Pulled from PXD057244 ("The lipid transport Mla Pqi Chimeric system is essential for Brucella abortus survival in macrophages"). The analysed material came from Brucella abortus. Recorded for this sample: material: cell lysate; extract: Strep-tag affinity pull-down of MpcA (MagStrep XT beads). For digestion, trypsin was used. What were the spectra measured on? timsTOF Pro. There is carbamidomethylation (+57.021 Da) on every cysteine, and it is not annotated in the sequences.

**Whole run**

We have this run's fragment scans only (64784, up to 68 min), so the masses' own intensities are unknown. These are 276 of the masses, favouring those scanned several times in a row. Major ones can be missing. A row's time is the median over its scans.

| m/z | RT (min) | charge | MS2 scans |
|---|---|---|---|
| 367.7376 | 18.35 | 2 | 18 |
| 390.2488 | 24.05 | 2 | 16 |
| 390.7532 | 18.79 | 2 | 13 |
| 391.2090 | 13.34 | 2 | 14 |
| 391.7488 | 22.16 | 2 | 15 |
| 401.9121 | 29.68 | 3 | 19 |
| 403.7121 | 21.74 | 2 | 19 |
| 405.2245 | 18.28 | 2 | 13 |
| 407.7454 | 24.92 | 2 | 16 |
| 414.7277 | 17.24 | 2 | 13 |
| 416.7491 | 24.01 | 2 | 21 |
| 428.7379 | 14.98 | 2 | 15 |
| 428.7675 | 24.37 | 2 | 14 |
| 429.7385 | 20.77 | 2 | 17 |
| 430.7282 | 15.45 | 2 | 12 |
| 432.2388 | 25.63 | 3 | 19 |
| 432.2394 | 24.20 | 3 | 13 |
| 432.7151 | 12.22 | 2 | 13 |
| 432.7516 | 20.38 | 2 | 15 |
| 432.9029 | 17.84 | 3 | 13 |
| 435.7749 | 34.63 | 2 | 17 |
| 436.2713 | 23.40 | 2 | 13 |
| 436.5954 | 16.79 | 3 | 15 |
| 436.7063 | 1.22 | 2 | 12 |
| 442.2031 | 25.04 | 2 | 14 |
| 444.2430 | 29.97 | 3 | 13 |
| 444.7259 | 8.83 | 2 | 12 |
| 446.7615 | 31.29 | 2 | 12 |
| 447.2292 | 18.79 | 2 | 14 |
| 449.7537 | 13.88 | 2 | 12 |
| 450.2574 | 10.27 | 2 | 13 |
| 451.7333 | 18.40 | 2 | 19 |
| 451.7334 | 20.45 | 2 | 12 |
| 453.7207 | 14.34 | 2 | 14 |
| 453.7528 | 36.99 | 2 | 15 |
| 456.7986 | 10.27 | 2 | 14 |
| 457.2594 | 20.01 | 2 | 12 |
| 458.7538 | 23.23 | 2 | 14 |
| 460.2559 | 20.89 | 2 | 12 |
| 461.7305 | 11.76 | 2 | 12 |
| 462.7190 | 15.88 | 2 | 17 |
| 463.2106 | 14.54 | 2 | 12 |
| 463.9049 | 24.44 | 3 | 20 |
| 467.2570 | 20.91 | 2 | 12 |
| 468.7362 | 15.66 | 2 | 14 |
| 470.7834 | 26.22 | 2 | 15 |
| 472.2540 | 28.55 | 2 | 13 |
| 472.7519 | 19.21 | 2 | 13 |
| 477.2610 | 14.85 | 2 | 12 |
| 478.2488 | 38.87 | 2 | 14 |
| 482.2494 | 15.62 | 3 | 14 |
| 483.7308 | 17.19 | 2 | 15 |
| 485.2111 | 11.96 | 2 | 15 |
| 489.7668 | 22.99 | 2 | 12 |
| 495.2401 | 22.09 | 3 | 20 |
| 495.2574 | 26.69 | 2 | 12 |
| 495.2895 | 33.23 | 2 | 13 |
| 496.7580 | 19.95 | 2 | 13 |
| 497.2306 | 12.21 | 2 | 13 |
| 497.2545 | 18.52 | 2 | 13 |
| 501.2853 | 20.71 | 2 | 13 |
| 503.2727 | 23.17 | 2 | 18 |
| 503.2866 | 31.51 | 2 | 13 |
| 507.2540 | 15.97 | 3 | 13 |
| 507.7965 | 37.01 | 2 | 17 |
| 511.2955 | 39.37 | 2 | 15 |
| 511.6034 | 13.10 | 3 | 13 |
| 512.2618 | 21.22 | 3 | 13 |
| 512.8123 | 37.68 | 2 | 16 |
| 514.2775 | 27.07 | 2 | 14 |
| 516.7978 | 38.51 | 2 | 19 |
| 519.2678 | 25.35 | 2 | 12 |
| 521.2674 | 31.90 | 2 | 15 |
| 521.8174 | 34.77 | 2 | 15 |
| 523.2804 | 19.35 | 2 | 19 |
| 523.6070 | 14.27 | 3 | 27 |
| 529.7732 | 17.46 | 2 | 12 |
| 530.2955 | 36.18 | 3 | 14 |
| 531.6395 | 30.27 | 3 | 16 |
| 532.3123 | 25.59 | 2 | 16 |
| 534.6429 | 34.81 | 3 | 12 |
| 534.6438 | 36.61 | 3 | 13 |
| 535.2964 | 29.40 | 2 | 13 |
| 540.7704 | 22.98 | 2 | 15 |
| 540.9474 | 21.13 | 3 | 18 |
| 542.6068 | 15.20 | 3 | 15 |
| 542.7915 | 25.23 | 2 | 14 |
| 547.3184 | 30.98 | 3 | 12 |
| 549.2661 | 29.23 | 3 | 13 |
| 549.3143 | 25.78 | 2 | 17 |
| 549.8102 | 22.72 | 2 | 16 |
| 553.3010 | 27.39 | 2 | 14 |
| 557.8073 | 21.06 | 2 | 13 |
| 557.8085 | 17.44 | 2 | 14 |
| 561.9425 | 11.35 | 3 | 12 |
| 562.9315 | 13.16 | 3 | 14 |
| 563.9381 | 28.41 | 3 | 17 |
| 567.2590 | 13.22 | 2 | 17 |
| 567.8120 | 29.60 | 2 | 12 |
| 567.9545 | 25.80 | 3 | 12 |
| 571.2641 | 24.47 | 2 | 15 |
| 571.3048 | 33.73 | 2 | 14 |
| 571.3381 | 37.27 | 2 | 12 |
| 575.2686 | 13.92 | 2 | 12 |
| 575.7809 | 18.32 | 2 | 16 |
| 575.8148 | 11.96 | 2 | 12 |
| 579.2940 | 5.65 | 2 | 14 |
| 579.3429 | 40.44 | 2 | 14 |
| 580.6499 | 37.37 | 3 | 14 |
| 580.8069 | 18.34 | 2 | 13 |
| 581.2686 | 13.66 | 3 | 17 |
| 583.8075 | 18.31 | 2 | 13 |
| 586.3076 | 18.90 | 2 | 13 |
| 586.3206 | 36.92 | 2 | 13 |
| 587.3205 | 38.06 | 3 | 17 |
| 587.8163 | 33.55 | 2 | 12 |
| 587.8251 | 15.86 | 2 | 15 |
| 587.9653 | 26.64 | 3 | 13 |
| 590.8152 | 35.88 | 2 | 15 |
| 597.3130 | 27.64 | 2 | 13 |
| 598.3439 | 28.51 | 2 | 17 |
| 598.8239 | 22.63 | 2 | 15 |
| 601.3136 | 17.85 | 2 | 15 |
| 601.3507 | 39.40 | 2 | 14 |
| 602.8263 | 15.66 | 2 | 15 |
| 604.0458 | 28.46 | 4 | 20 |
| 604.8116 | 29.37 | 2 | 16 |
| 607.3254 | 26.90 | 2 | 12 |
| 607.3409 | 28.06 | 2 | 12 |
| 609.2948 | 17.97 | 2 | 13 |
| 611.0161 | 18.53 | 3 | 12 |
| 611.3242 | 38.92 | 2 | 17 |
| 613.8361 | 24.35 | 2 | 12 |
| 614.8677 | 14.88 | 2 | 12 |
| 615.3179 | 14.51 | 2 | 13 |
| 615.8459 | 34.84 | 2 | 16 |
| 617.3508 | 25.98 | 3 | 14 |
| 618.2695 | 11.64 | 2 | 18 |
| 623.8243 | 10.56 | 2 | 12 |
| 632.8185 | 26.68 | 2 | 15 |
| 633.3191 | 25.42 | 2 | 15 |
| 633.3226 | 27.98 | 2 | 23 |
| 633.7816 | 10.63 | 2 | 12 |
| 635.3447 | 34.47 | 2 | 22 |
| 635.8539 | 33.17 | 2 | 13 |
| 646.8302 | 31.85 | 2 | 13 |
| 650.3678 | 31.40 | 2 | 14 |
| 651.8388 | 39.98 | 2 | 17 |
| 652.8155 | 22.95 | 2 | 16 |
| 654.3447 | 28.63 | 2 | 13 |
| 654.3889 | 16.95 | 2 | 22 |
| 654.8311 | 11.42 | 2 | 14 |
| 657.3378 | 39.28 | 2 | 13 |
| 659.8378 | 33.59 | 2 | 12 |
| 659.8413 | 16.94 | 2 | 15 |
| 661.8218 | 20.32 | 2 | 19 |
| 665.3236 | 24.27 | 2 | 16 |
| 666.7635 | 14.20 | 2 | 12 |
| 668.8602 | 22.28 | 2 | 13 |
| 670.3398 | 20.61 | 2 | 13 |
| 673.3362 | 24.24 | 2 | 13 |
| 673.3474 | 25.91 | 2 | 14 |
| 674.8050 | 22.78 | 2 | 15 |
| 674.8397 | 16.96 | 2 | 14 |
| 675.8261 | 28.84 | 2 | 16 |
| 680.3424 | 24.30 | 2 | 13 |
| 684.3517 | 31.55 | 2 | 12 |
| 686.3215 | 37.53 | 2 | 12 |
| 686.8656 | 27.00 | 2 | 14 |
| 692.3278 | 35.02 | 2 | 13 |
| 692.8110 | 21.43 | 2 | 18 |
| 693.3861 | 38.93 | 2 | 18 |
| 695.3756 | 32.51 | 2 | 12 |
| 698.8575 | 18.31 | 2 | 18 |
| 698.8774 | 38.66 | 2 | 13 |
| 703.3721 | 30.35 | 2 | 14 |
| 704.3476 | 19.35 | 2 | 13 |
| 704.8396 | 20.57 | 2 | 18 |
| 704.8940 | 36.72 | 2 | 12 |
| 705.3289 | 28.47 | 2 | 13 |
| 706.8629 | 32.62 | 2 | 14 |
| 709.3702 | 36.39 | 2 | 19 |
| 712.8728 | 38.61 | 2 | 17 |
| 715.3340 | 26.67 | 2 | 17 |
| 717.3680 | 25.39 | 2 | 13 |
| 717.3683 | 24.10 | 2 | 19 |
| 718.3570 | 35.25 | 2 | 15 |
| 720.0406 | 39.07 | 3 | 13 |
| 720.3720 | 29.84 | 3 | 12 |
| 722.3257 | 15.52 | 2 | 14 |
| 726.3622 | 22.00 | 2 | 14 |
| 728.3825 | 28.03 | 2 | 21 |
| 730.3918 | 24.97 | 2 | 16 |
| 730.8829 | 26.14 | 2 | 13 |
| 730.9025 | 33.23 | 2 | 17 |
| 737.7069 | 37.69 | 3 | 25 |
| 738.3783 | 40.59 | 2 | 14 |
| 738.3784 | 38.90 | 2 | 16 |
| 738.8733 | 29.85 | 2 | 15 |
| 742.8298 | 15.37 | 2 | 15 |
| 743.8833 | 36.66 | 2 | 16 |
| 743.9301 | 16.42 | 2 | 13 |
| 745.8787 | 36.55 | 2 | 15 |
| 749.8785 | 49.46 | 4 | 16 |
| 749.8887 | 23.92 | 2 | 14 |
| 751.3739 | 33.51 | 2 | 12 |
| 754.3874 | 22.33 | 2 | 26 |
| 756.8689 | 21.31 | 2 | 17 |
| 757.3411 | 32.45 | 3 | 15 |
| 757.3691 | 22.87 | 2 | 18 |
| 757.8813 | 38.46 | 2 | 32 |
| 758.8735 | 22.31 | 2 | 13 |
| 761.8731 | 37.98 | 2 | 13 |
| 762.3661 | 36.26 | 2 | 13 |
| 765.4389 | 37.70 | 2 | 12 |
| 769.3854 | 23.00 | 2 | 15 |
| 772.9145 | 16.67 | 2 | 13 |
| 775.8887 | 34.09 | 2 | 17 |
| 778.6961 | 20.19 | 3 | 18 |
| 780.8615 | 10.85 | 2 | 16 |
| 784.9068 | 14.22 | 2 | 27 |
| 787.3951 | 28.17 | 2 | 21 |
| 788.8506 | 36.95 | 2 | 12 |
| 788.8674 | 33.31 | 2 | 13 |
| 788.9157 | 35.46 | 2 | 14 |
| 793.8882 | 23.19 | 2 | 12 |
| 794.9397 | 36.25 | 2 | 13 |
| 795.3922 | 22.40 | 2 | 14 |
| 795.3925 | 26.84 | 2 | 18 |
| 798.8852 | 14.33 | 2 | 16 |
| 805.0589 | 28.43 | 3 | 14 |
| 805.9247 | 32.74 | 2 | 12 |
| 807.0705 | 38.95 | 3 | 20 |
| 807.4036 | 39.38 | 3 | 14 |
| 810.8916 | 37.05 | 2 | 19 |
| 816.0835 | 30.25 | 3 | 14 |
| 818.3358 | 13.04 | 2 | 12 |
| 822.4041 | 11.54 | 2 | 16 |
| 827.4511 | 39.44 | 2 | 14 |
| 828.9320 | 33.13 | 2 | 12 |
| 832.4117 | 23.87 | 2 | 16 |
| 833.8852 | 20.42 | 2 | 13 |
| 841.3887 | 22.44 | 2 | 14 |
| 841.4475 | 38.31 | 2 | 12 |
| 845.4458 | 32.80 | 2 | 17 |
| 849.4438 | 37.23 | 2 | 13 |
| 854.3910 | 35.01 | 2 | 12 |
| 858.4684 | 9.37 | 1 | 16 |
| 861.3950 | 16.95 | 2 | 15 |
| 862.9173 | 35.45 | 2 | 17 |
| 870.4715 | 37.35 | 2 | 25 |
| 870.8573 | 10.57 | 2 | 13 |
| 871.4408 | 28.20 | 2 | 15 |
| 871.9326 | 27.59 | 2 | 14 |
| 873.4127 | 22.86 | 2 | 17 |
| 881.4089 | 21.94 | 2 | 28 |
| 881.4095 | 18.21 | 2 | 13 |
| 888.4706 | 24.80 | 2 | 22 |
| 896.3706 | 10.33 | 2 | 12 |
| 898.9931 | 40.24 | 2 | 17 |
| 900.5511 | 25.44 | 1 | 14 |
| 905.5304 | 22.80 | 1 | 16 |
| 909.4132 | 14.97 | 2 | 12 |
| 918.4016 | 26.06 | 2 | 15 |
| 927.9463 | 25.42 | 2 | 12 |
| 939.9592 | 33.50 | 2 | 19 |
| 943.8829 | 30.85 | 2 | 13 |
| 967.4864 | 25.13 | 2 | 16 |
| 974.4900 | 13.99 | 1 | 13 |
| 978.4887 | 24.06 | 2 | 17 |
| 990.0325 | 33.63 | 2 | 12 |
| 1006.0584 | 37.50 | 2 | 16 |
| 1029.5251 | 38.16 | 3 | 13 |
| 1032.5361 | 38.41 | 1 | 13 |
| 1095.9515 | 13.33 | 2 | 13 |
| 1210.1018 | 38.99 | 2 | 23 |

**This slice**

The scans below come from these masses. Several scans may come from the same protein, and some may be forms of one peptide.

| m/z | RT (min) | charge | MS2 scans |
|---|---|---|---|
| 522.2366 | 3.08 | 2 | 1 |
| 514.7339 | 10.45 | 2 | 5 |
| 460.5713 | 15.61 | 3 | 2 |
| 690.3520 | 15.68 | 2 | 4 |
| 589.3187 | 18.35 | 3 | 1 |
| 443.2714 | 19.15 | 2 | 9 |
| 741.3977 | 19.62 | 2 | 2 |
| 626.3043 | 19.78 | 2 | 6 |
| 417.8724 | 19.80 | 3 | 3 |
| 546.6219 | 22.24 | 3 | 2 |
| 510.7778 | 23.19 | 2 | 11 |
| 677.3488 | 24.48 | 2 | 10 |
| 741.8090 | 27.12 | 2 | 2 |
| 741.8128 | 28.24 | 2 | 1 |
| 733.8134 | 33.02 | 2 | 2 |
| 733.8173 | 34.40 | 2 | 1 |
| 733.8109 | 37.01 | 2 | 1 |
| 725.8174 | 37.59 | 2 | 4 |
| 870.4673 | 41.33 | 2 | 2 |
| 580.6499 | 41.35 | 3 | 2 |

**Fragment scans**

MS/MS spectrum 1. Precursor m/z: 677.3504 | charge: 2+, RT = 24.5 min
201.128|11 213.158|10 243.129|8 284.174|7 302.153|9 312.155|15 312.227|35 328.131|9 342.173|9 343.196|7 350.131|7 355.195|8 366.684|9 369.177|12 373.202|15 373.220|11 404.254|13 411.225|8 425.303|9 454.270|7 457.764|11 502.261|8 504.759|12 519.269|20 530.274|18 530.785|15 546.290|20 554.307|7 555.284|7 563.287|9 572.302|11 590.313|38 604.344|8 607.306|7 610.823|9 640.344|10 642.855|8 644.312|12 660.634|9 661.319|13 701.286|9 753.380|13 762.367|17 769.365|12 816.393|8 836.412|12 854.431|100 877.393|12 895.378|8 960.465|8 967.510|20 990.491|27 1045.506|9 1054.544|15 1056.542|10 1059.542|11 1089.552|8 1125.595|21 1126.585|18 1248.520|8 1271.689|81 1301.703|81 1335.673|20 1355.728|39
Interpreted peaks: {"b4-H2O+": 369.18, "y4+": 404.25, "y5-NH3+": 502.26, "y5+": 519.27, "y11++": 563.29, "y6-H2O+": 572.30, "y6+": 590.31, "y7+": 753.38, "y8-H2O+": 836.41, "y8+": 854.43, "y9+": 967.51, "y10+": 1054.54, "y11+": 1125.60}
Best candidate: VEASITYADGTVK (0.99)

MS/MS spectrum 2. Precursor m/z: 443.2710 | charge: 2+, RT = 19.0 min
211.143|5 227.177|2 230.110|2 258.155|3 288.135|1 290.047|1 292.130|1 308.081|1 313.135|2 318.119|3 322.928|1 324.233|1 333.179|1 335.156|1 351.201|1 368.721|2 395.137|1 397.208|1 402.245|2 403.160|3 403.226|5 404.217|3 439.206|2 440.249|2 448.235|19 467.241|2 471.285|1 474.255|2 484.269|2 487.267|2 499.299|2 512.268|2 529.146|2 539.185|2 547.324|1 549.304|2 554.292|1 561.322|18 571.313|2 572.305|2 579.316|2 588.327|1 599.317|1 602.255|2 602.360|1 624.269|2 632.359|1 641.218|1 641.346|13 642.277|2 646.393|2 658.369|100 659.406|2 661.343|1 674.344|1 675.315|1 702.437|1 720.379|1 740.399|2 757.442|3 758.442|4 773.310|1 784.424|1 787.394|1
Interpreted peaks: {"b2-NH3+": 211.14, "internal-LI": 227.18, "y2-NH3+": 318.12, "y2+": 335.16, "y3+": 448.24, "y4+": 561.32, "y5-NH3+": 641.35, "y5+": 658.37, "y6-NH3+": 740.40, "y6+": 757.44}
Best candidate: KVPLICR (0.99)

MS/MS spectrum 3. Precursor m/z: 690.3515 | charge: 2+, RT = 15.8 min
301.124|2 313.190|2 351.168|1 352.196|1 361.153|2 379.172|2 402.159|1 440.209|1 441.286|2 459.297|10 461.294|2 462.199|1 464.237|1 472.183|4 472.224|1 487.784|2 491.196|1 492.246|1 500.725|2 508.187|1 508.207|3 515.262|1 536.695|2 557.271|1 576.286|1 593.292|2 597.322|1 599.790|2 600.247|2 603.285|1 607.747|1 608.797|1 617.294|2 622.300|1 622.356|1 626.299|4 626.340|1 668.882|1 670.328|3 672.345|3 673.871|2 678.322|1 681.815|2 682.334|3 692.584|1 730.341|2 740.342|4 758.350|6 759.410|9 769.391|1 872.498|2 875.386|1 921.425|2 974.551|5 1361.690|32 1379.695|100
Interpreted peaks: {"y4-H2O+": 441.29, "y4+": 459.30, "b9-H2O++": 500.73, "b5+": 508.21, "y10++": 597.32, "b6-H2O+": 603.29, "b11-NH3++": 608.80, "b11++": 617.29, "y5+": 622.36, "b7-H2O+": 740.34, "b7+": 758.35, "y6+": 759.41, "y7+": 872.50, "b8+": 921.43, "p+": 1379.70}
Best candidate: EGGYTIHYPSKK (0.99)

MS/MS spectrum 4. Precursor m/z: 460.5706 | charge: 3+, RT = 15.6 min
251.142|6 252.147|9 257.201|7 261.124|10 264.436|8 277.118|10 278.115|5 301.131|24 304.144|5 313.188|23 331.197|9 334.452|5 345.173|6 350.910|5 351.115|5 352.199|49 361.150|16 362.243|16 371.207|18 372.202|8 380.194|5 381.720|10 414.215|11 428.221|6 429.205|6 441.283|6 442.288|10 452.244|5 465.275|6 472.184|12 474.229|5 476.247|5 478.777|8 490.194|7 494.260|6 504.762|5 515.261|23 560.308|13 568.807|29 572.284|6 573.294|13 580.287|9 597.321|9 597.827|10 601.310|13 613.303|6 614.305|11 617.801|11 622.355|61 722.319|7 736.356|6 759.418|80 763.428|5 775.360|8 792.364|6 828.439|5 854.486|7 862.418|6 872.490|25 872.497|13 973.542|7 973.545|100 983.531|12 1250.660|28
Same neutral mass as scan 3, at another charge and at about the same time. The peaks in common include that scan's y5+, y6+, y7+ and y10++.
Interpreted peaks: {"internal-YP": 261.12, "internal-GGY": 278.12, "internal-HY": 301.13, "internal-PSK": 313.19, "internal-TIH": 352.20, "y3+": 362.24, "y6-H2O++": 371.21, "internal-IHY": 414.22, "y4-H2O+": 441.28, "internal-YPSK": 476.25, "b5-H2O+": 490.19, "internal-YTIH": 515.26, "y9++": 568.81, "y10++": 597.32, "y10++ isotope": 597.83, "y5+": 622.36, "y6+": 759.42, "y7-H2O+": 854.49, "y7+": 872.50, "y8+": 973.55, "y11+": 1250.66}
Best candidate: EGGYTIHYPSKK (0.99)

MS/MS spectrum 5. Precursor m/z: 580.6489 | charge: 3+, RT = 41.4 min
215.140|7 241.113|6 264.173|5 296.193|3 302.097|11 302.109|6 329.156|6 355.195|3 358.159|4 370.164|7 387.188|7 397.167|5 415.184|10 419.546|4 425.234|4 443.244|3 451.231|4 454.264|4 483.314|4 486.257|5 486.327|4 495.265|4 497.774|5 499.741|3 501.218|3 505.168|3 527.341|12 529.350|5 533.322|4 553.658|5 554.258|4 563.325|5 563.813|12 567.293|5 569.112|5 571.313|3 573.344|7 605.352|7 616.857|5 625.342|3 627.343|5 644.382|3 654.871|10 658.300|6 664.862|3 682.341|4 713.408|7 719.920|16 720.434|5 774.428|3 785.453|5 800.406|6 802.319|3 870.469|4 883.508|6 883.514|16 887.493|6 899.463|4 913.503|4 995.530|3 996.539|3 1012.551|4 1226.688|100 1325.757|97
Interpreted peaks: {"internal-TI": 215.14, "y4++": 264.17, "b3+": 302.10, "internal-DEI": 358.16, "a4+": 387.19, "b4-H2O+": 397.17, "b4+": 415.18, "y9-H2O++": 497.77, "y4+": 527.34, "y10++": 563.33, "y5-NH3+": 625.34, "y12-NH3++": 654.87, "y6+": 713.41, "y13++": 719.92, "p++": 870.47, "y8+": 883.51, "y9-NH3+": 995.53, "y9-NH3+ isotope": 996.54, "y9+": 1012.55, "y11+": 1226.69, "y12+": 1325.76}
Best candidate: GDEIVTIEGLADVRPR (0.99)

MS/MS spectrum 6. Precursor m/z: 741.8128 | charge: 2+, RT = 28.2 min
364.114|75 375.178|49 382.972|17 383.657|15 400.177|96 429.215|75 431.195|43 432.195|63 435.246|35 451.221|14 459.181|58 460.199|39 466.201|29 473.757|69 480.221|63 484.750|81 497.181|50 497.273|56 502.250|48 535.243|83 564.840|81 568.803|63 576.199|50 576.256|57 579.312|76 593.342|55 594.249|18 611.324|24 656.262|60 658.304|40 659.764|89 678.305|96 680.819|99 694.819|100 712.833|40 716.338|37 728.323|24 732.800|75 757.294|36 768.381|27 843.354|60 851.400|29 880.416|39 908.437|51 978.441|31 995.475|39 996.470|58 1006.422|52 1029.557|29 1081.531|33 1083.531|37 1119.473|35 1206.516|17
Interpreted peaks: {"b3+": 364.11, "b4-H2O+": 459.18, "y6+": 728.32, "p-H2O++": 732.80, "y7+": 843.35, "y8+": 1006.42, "y9+": 1119.47, "y10+": 1206.52}
Best candidate: EM(+15.99)SIYDAAM(+15.99)EYK (0.90)

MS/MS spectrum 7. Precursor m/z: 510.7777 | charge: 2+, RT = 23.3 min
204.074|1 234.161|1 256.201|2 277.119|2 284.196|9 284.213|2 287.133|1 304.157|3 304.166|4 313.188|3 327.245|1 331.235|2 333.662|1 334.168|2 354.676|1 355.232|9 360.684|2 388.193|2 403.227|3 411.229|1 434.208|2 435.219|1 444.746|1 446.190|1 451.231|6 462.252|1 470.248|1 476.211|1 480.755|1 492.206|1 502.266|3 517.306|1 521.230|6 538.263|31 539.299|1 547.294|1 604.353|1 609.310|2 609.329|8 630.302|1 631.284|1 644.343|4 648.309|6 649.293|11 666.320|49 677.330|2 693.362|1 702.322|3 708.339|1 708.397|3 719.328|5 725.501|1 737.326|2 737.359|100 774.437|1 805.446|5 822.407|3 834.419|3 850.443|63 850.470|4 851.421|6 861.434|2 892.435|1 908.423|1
Interpreted peaks: {"a3+": 256.20, "internal-FE": 277.12, "b3+": 284.20, "y2-NH3+": 287.13, "y2+": 304.17, "internal-IAQ": 313.19, "y5++": 333.66, "b4+": 355.23, "y3-NH3+": 434.21, "y3+": 451.23, "internal-QSFE": 492.21, "p-NH3++": 502.27, "y4-NH3+": 521.23, "y4+": 538.26, "y5-H2O+": 648.31, "y5-NH3+": 649.29, "y5+": 666.32, "y6+": 737.36, "y7+": 850.44}
Best candidate: AVIAQSFER (0.99)

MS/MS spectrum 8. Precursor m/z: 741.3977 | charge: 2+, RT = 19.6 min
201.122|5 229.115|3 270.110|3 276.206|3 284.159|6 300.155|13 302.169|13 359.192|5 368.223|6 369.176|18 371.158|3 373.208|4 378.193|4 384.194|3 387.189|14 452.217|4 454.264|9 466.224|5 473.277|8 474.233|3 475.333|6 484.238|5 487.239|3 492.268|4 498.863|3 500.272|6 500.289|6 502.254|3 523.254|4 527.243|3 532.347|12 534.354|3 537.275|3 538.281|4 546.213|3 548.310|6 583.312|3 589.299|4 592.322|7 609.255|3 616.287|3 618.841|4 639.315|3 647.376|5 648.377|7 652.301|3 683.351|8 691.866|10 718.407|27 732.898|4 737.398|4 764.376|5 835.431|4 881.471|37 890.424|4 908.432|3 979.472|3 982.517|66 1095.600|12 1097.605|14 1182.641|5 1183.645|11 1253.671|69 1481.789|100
Compared with scan 1, this peptide measures about 128.09 Da heavier. Moved by the same mass: scan 1's y4+ to 532.35 (y5+ here), y5+ to 647.38 (y6+ here), y6+ to 718.41 (y7+ here), y7+ to 881.47 (y8+ here), y8+ to 982.52 (y9+ here).
Interpreted peaks: {"a2+": 201.12, "b2+": 229.12, "internal-SIT-H2O": 284.16, "b3+": 300.16, "internal-SIT": 302.17, "a4+": 359.19, "b4-H2O+": 369.18, "internal-ASIT": 373.21, "b4+": 387.19, "y4+": 475.33, "b5+": 500.27, "y5+": 532.35, "y10++": 548.31, "b6-H2O+": 583.31, "y6+": 647.38, "y13-NH3++": 683.35, "y13++": 691.87, "y7+": 718.41, "b7+": 764.38, "b8+": 835.43, "y8+": 881.47, "y9+": 982.52, "y10+": 1095.60, "y11+": 1182.64, "y12+": 1253.67, "p+": 1481.79}
Best candidate: VEASITYADGTVKK (0.99)

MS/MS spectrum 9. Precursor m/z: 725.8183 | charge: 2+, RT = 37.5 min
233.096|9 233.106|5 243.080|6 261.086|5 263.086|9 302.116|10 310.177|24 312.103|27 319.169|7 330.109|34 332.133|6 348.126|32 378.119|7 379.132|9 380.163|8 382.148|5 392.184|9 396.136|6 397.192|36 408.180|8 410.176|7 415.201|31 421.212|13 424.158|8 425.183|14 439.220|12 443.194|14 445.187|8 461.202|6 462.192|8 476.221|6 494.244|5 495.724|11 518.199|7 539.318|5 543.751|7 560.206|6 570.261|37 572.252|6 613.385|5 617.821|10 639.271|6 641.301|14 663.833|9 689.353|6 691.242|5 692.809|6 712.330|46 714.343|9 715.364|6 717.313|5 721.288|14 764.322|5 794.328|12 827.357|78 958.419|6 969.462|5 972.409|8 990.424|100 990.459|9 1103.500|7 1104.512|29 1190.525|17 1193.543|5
Interpreted peaks: {"a2+": 233.10, "b2-H2O+": 243.08, "b2+": 261.09, "y2+": 310.18, "b3-H2O+": 330.11, "b3+": 348.13, "internal-IYD": 392.18, "y3-H2O+": 421.21, "internal-MEY": 424.16, "y3+": 439.22, "b4-H2O+": 443.19, "b4+": 461.20, "y8++": 495.72, "y9-NH3++": 543.75, "y4+": 570.26, "y5+": 641.30, "y6+": 712.33, "p-NH3++": 717.31, "b6-H2O+": 721.29, "y7+": 827.36, "y8-H2O+": 972.41, "y8+": 990.42, "y9+": 1103.50, "y10+": 1190.53}
Best candidate: EMSIYDAAMEYK (0.99)

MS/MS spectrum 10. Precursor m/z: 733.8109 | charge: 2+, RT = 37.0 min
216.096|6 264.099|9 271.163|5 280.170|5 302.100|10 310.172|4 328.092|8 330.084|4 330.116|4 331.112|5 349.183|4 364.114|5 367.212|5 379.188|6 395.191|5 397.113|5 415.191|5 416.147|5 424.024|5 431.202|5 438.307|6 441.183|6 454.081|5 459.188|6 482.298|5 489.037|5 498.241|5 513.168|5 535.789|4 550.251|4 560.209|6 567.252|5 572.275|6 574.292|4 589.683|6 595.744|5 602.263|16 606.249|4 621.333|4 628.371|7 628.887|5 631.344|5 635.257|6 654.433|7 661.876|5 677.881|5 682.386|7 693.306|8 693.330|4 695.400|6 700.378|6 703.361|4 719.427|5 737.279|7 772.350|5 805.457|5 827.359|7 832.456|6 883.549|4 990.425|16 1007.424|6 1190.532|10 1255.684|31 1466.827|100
Compared with scan 6, the neutral mass is about 16.00 Da lighter. The peaks in common include that scan's b3+. Shifted by that mass: that scan's y7+ to 827.36, y8+ to 990.43, y10+ to 1190.53.
Interpreted peaks: {"y2+": 310.17, "b3+": 364.11, "b4-H2O+": 459.19, "b6-H2O+": 737.28, "y7+": 827.36, "y8+": 990.43, "y10+": 1190.53}
Best candidate: EM(+15.99)SIYDAAMEYK (0.90)

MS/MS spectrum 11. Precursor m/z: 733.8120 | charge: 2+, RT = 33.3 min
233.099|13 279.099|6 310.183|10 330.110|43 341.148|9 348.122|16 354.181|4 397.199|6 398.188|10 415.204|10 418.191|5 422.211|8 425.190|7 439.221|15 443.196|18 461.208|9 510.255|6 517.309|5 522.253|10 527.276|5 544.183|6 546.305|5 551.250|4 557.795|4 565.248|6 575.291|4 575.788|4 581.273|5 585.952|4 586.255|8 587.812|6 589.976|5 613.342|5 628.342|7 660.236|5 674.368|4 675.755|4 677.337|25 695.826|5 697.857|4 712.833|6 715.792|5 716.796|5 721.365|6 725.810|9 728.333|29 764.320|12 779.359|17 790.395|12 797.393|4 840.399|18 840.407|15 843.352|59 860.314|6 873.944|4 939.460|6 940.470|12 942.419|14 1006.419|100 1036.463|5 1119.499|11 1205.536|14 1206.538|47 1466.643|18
Against scan 6, this peptide measures about 16.00 Da lighter. Shared peaks include that scan's y6+, y7+, y8+ and y10+. Moved by the same mass: that scan's b3+ to 348.12.
Interpreted peaks: {"a2+": 233.10, "internal-YD": 279.10, "b3-H2O+": 330.11, "b3+": 348.12, "y3+": 439.22, "b4-H2O+": 443.20, "b4+": 461.21, "y4-CH4SO+": 522.25, "y9-H2O++": 551.25, "y4+": 586.26, "y6+": 728.33, "y7-CH4SO+": 779.36, "y7+": 843.35, "y8-CH4SO+": 942.42, "y8+": 1006.42, "y9+": 1119.50, "y10+": 1206.54}
Best candidate: EMSIYDAAM(+15.99)EYK (0.99)

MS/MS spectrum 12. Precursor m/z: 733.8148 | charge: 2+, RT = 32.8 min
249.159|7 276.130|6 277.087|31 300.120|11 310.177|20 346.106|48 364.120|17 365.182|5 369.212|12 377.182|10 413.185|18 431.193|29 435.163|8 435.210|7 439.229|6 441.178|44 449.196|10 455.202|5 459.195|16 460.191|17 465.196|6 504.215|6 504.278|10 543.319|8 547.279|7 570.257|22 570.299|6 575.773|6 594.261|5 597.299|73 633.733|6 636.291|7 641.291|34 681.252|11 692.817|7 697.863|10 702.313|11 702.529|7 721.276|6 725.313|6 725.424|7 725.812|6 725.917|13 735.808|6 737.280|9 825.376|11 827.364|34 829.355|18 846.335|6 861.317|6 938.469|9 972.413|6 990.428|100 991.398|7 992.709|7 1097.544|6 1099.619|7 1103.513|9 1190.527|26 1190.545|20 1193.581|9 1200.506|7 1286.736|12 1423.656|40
The same precursor as scan 10, but 4 min earlier. Recurring here: that scan's b3+, y2+, y7+, y8+ and y10+.
Interpreted peaks: {"b2+": 277.09, "b3-CH4SO+": 300.12, "y2+": 310.18, "b3-H2O+": 346.11, "b3+": 364.12, "b4-H2O+": 459.20, "y4+": 570.26, "b6-H2O+": 737.28, "y7+": 827.36, "y8-H2O+": 972.41, "y8+": 990.43, "y9+": 1103.51, "y10+": 1190.55}
Best candidate: EM(+15.99)SIYDAAMEYK (0.99)

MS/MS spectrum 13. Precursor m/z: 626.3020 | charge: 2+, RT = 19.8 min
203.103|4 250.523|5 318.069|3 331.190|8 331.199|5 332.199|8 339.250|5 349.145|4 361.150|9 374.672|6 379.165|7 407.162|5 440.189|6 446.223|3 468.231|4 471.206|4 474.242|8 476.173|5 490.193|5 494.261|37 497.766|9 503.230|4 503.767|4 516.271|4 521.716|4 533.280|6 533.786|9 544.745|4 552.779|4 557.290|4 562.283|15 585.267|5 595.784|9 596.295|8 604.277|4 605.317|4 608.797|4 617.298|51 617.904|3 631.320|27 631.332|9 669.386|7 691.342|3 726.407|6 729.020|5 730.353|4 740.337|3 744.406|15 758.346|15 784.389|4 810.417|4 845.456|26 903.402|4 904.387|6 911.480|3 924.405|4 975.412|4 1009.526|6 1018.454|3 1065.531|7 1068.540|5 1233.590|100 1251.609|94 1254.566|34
Compared with scan 3, the neutral mass is about 128.10 Da lighter. Shared peaks include scan 3's b7+. Moved by the same mass, divided by the ion's charge: that scan's y4+ to 331.20 (y3+ here), y5+ to 494.26 (y4+ here), y6+ to 631.32 (y5+ here), y7+ to 744.41 (y6+ here), y10++ to 533.28 (y9++ here).
Interpreted peaks: {"y3+": 331.20, "b4+": 407.16, "b5-H2O+": 490.19, "y4+": 494.26, "y9++": 533.28, "y9++ isotope": 533.79, "y10-H2O++": 552.78, "p-H2O++": 617.30, "y5+": 631.32, "y6-H2O+": 726.41, "a7+": 730.35, "b7-H2O+": 740.34, "y6+": 744.41, "b7+": 758.35, "y7+": 845.46, "b8-H2O+": 903.40, "b9+": 1018.45, "y9+": 1065.53, "p+": 1251.61}
Best candidate: EGGYTIHYPSK (0.99)

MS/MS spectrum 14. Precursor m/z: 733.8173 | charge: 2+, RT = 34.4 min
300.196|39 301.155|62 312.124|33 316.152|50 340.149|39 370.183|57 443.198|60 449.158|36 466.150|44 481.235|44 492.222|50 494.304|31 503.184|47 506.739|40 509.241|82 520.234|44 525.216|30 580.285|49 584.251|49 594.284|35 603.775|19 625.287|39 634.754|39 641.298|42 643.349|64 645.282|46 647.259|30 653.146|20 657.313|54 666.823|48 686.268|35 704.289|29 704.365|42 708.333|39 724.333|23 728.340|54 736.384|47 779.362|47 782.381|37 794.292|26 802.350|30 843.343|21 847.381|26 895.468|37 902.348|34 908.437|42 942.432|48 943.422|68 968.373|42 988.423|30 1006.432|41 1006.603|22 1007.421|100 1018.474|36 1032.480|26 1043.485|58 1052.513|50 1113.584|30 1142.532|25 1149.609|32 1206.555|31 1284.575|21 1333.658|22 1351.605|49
Same precursor as scan 11. The peaks in common include that scan's y6+, y8+ and y10+.
Interpreted peaks: {"b4-H2O+": 443.20, "y10++": 603.78, "y6+": 728.34, "y7-CH4SO+": 779.36, "y8-CH4SO+": 942.43, "y8-H2O+": 988.42, "y8+": 1006.43, "y10+": 1206.56}
Best candidate: EMSIYDAAM(+15.99)EYK (0.90)

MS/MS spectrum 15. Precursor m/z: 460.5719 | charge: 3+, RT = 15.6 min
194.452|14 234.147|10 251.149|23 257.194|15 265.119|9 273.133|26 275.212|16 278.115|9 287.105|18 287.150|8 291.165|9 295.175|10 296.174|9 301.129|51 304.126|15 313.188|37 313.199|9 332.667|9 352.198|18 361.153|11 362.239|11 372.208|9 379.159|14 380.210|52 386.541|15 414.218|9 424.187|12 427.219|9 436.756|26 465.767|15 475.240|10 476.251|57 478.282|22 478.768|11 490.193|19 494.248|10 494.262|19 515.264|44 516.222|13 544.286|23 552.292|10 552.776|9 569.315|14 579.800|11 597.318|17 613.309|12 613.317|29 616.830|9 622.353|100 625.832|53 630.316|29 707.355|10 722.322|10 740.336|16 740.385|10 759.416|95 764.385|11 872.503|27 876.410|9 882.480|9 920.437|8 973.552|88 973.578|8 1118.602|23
Same precursor as scan 4 and at about the same time. The peaks in common include scan 4's y3+, y5+, y6+, y7+, y8+ and y10++.
Interpreted peaks: {"internal-IH": 251.15, "internal-YT": 265.12, "internal-HY-CO": 273.13, "y2+": 275.21, "internal-GGY": 278.12, "internal-PSK-H2O": 295.18, "internal-HY": 301.13, "internal-PSK": 313.19, "internal-TIH": 352.20, "y3+": 362.24, "internal-GGYT": 379.16, "y6++": 380.21, "internal-IHY": 414.22, "y7++": 436.76, "internal-YPSK": 476.25, "y8-NH3++": 478.77, "b5-H2O+": 490.19, "internal-YTIH": 515.26, "y10++": 597.32, "y11-H2O++": 616.83, "y5+": 622.35, "y11++": 625.83, "b7-H2O+": 740.34, "y6+": 759.42, "y7+": 872.50, "y8+": 973.55, "y9-H2O+": 1118.60}
Best candidate: EGGYTIHYPSKK (0.99)

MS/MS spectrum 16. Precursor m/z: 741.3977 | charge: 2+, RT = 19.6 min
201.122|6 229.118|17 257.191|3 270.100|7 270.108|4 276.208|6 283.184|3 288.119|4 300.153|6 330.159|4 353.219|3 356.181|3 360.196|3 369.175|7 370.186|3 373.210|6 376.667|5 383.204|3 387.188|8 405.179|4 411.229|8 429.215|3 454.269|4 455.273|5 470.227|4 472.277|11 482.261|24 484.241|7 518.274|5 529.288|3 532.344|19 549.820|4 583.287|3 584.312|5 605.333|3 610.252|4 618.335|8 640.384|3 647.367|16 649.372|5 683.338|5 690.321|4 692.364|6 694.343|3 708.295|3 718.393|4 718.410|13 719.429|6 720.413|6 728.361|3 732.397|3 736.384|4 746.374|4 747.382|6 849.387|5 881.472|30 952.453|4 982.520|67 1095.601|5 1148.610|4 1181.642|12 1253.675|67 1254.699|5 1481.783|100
Same precursor as scan 8 and at about the same time. Recurring here: that scan's b4+, y5+, y6+, y7+, y8+, y9+, y10+ and y12+.
Interpreted peaks: {"a2+": 201.12, "b2+": 229.12, "internal-EAS-H2O": 270.11, "internal-EAS": 288.12, "b3+": 300.15, "b4-H2O+": 369.18, "internal-ASIT": 373.21, "b4+": 387.19, "b5-H2O+": 482.26, "y5+": 532.34, "y12-H2O++": 618.34, "y6+": 647.37, "y13-NH3++": 683.34, "y7+": 718.41, "p-H2O++": 732.40, "b7-H2O+": 746.37, "y8+": 881.47, "y9+": 982.52, "y10+": 1095.60, "y12+": 1253.68, "p+": 1481.78}
Best candidate: VEASITYADGTVKK (0.99)

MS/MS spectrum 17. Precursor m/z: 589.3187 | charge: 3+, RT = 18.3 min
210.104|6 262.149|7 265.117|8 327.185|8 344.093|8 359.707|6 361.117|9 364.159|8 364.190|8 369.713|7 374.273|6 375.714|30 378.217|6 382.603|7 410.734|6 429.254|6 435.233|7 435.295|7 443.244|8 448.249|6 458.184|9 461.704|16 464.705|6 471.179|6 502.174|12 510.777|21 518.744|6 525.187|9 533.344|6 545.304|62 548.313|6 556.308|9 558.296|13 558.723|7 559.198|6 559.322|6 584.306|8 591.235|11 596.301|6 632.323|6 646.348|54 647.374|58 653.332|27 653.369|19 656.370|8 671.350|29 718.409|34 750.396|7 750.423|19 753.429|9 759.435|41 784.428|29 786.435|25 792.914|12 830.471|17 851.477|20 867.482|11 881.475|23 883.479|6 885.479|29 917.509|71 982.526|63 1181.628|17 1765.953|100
Relative to scan 8, the neutral mass is about 284.15 Da heavier. Shared peaks include scan 8's y6+, y7+, y8+, y9+ and y10++. Shifted by that mass: scan 8's b3+ to 584.31 (b5+ here), b4+ to 671.35 (b6+ here), b5+ to 784.43 (b7+ here).
Interpreted peaks: {"y7++": 359.71, "y3+": 374.27, "b8++": 443.24, "y10++": 548.31, "b5+": 584.31, "y6+": 647.37, "b6-H2O+": 653.33, "b6+": 671.35, "y7+": 718.41, "b7+": 784.43, "b8-H2O+": 867.48, "y8+": 881.48, "p++": 883.48, "b8+": 885.48, "y9+": 982.53, "p+": 1765.95}
Best candidate: QRVEASITYADGTVKK (0.90)

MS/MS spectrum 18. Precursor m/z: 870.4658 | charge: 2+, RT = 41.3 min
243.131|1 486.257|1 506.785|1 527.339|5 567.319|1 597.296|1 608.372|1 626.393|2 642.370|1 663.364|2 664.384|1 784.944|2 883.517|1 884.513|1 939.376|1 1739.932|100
Interpreted peaks: {"y9++": 506.79, "y4+": 527.34, "b6-H2O+": 597.30, "y5+": 642.37, "y8+": 883.52, "p+": 1739.93}
Best candidate: GDEIVTIEGLADVRPR (0.90)

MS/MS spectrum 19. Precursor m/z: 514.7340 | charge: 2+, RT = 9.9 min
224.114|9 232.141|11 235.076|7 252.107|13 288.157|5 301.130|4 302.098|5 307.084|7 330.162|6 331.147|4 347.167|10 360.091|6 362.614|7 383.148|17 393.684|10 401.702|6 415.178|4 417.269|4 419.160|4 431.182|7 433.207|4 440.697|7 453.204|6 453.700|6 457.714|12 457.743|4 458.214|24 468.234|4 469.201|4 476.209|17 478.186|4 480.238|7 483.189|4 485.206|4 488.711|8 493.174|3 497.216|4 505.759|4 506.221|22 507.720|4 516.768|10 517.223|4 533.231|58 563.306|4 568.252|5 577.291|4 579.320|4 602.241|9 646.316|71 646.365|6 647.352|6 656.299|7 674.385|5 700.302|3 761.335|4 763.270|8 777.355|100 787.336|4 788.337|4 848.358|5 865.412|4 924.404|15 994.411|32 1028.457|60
Interpreted peaks: {"a2+": 224.11, "y2+": 232.14, "b2+": 252.11, "internal-GEN(+0.98)": 302.10, "y3+": 347.17, "b3+": 383.15, "internal-LGEN(+0.98)": 415.18, "b8-NH3++": 419.16, "y8++": 457.71, "y4+": 476.21, "p-NH3++": 506.22, "y5+": 533.23, "y6+": 646.32, "y7+": 777.36, "p+": 1028.46}
Best candidate: NHMLGEN(+0.98)GR (0.98)

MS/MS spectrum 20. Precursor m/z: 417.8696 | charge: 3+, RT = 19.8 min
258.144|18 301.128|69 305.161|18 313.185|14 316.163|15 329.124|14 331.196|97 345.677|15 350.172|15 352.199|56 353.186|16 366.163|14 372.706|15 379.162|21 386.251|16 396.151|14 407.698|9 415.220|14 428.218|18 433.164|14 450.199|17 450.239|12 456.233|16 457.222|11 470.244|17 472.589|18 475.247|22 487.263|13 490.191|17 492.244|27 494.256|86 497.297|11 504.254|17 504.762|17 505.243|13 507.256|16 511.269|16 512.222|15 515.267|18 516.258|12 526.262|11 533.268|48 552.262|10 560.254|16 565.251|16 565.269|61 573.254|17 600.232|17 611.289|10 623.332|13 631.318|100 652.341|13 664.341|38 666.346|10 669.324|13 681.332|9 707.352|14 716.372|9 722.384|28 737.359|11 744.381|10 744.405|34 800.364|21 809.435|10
The same neutral mass as scan 13, in a different charge state and at about the same time. Shared peaks include that scan's y3+, y4+, y5+, y6+ and y9++.
Interpreted peaks: {"y3-H2O+": 313.19, "y5++": 316.16, "y3+": 331.20, "internal-TIH": 352.20, "y6++": 372.71, "internal-GGYT": 379.16, "b5-H2O+": 490.19, "y4+": 494.26, "y8++": 504.76, "internal-IHYP": 511.27, "y9++": 533.27, "y5+": 631.32, "y6+": 744.41}
Best candidate: EGGYTIHYPSK (0.99)

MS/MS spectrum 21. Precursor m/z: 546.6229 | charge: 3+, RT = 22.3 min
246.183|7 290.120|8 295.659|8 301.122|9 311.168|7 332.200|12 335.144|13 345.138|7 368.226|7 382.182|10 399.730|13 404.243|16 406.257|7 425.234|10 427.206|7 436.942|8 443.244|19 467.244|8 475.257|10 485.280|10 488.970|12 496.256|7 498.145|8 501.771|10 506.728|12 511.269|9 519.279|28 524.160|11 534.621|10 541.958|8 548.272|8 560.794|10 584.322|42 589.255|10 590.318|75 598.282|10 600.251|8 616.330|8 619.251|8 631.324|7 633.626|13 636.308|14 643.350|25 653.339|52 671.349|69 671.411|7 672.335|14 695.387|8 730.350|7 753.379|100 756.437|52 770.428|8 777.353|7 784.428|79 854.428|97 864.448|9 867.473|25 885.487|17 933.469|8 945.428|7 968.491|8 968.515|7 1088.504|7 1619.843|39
Against scan 17, the neutral mass is about 128.09 Da lighter. Shared peaks include that scan's b6+, b7+, b8+ and b8++. Moved by the same mass, divided by the ion's charge: scan 17's y3+ to 246.18 (y2+ here), y6+ to 519.28 (y5+ here), y7+ to 590.32 (y6+ here), y7++ to 295.66 (y6++ here), y8+ to 753.38 (y7+ here).
Interpreted peaks: {"y2+": 246.18, "y6++": 295.66, "y4+": 404.24, "b8++": 443.24, "y9-H2O++": 475.26, "b4-NH3+": 496.26, "y5+": 519.28, "b5+": 584.32, "y6+": 590.32, "a6+": 643.35, "b6-H2O+": 653.34, "b6+": 671.35, "y7+": 753.38, "a7+": 756.44, "b7+": 784.43, "y8+": 854.43, "b8-H2O+": 867.47, "b8+": 885.49}
Best candidate: QRVEASITYADGTVK (0.99)

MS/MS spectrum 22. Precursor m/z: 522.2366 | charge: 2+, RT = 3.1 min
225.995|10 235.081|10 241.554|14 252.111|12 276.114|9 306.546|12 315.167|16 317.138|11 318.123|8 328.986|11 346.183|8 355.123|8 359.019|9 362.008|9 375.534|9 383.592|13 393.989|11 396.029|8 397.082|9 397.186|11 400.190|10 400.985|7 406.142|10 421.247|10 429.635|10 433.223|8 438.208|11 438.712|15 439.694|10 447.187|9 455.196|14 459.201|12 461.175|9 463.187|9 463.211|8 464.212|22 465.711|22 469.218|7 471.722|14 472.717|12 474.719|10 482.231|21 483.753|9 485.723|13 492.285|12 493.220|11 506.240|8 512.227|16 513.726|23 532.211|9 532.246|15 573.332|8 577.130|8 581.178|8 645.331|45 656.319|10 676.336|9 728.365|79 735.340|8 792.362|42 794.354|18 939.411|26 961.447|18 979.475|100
Interpreted peaks: {"b2-NH3+": 235.08, "b2+": 252.11, "y3+": 346.18, "b4+": 512.23, "p-NH3++": 513.73, "y5+": 532.25, "y6+": 645.33, "y7-CH4SO+": 728.37, "y7+": 792.36}
Best candidate: NHM(+15.99)LGENGR (0.99)

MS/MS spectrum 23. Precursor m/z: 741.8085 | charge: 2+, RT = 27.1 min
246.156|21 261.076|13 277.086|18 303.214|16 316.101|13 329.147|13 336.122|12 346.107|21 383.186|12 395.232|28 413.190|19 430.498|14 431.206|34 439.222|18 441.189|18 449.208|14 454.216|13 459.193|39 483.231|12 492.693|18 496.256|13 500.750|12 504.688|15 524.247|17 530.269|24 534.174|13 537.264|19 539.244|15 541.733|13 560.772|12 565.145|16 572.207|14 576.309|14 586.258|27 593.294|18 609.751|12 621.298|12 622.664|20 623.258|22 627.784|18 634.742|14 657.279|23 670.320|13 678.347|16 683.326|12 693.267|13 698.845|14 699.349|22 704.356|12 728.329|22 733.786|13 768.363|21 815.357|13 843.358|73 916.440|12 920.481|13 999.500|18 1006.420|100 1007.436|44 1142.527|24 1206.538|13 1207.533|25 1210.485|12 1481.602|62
Same precursor as scan 6. The peaks in common include that scan's y6+, y7+, y8+ and y10+.
Interpreted peaks: {"b2+": 277.09, "a3+": 336.12, "b3-H2O+": 346.11, "y3+": 439.22, "b4-H2O+": 459.19, "y4+": 586.26, "y5-CH4SO+": 593.29, "y6+": 728.33, "y7+": 843.36, "y8+": 1006.42, "y10+": 1206.54}
Best candidate: EM(+15.99)SIYDAAM(+15.99)EYK (0.99)

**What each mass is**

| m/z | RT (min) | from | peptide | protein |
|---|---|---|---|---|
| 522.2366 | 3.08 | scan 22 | NHM(+15.99)LGENGR | acnA |
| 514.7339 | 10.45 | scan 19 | NHMLGEN(+0.98)GR | acnA |
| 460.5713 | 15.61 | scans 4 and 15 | EGGYTIHYPSKK | acnA |
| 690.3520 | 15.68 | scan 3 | EGGYTIHYPSKK | acnA |
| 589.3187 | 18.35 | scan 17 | QRVEASITYADGTVKK | acnA |
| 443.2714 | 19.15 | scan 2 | KVPLICR | acnA |
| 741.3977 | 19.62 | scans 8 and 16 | VEASITYADGTVKK | acnA |
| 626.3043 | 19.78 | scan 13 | EGGYTIHYPSK | acnA |
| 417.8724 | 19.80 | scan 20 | EGGYTIHYPSK | acnA |
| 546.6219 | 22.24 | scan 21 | QRVEASITYADGTVK | acnA |
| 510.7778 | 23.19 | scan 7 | AVIAQSFER | acnA |
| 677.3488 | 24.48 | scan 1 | VEASITYADGTVK | acnA |
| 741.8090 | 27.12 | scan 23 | EM(+15.99)SIYDAAM(+15.99)EYK | acnA |
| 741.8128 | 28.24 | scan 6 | EM(+15.99)SIYDAAM(+15.99)EYK | acnA |
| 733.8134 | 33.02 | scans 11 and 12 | EMSIYDAAM(+15.99)EYK | acnA |
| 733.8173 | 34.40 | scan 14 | EMSIYDAAM(+15.99)EYK | acnA |
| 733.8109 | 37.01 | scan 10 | EM(+15.99)SIYDAAMEYK | acnA |
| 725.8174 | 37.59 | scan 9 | EMSIYDAAMEYK | acnA |
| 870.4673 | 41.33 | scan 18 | GDEIVTIEGLADVRPR | acnA |
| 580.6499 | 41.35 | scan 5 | GDEIVTIEGLADVRPR | acnA |

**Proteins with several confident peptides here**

- Scans 1, 2, 3, 4, 5, 6, 7, 8, 9, 10, 11, 12, 13, 14, 15, 16, 17, 18, 19, 20, 21, 22 and 23: 11 peptides of Aconitate hydratase (acnA, Q57FS8). These scans cover residues 730-762, 796-804 and 833-870 of its 895 residues.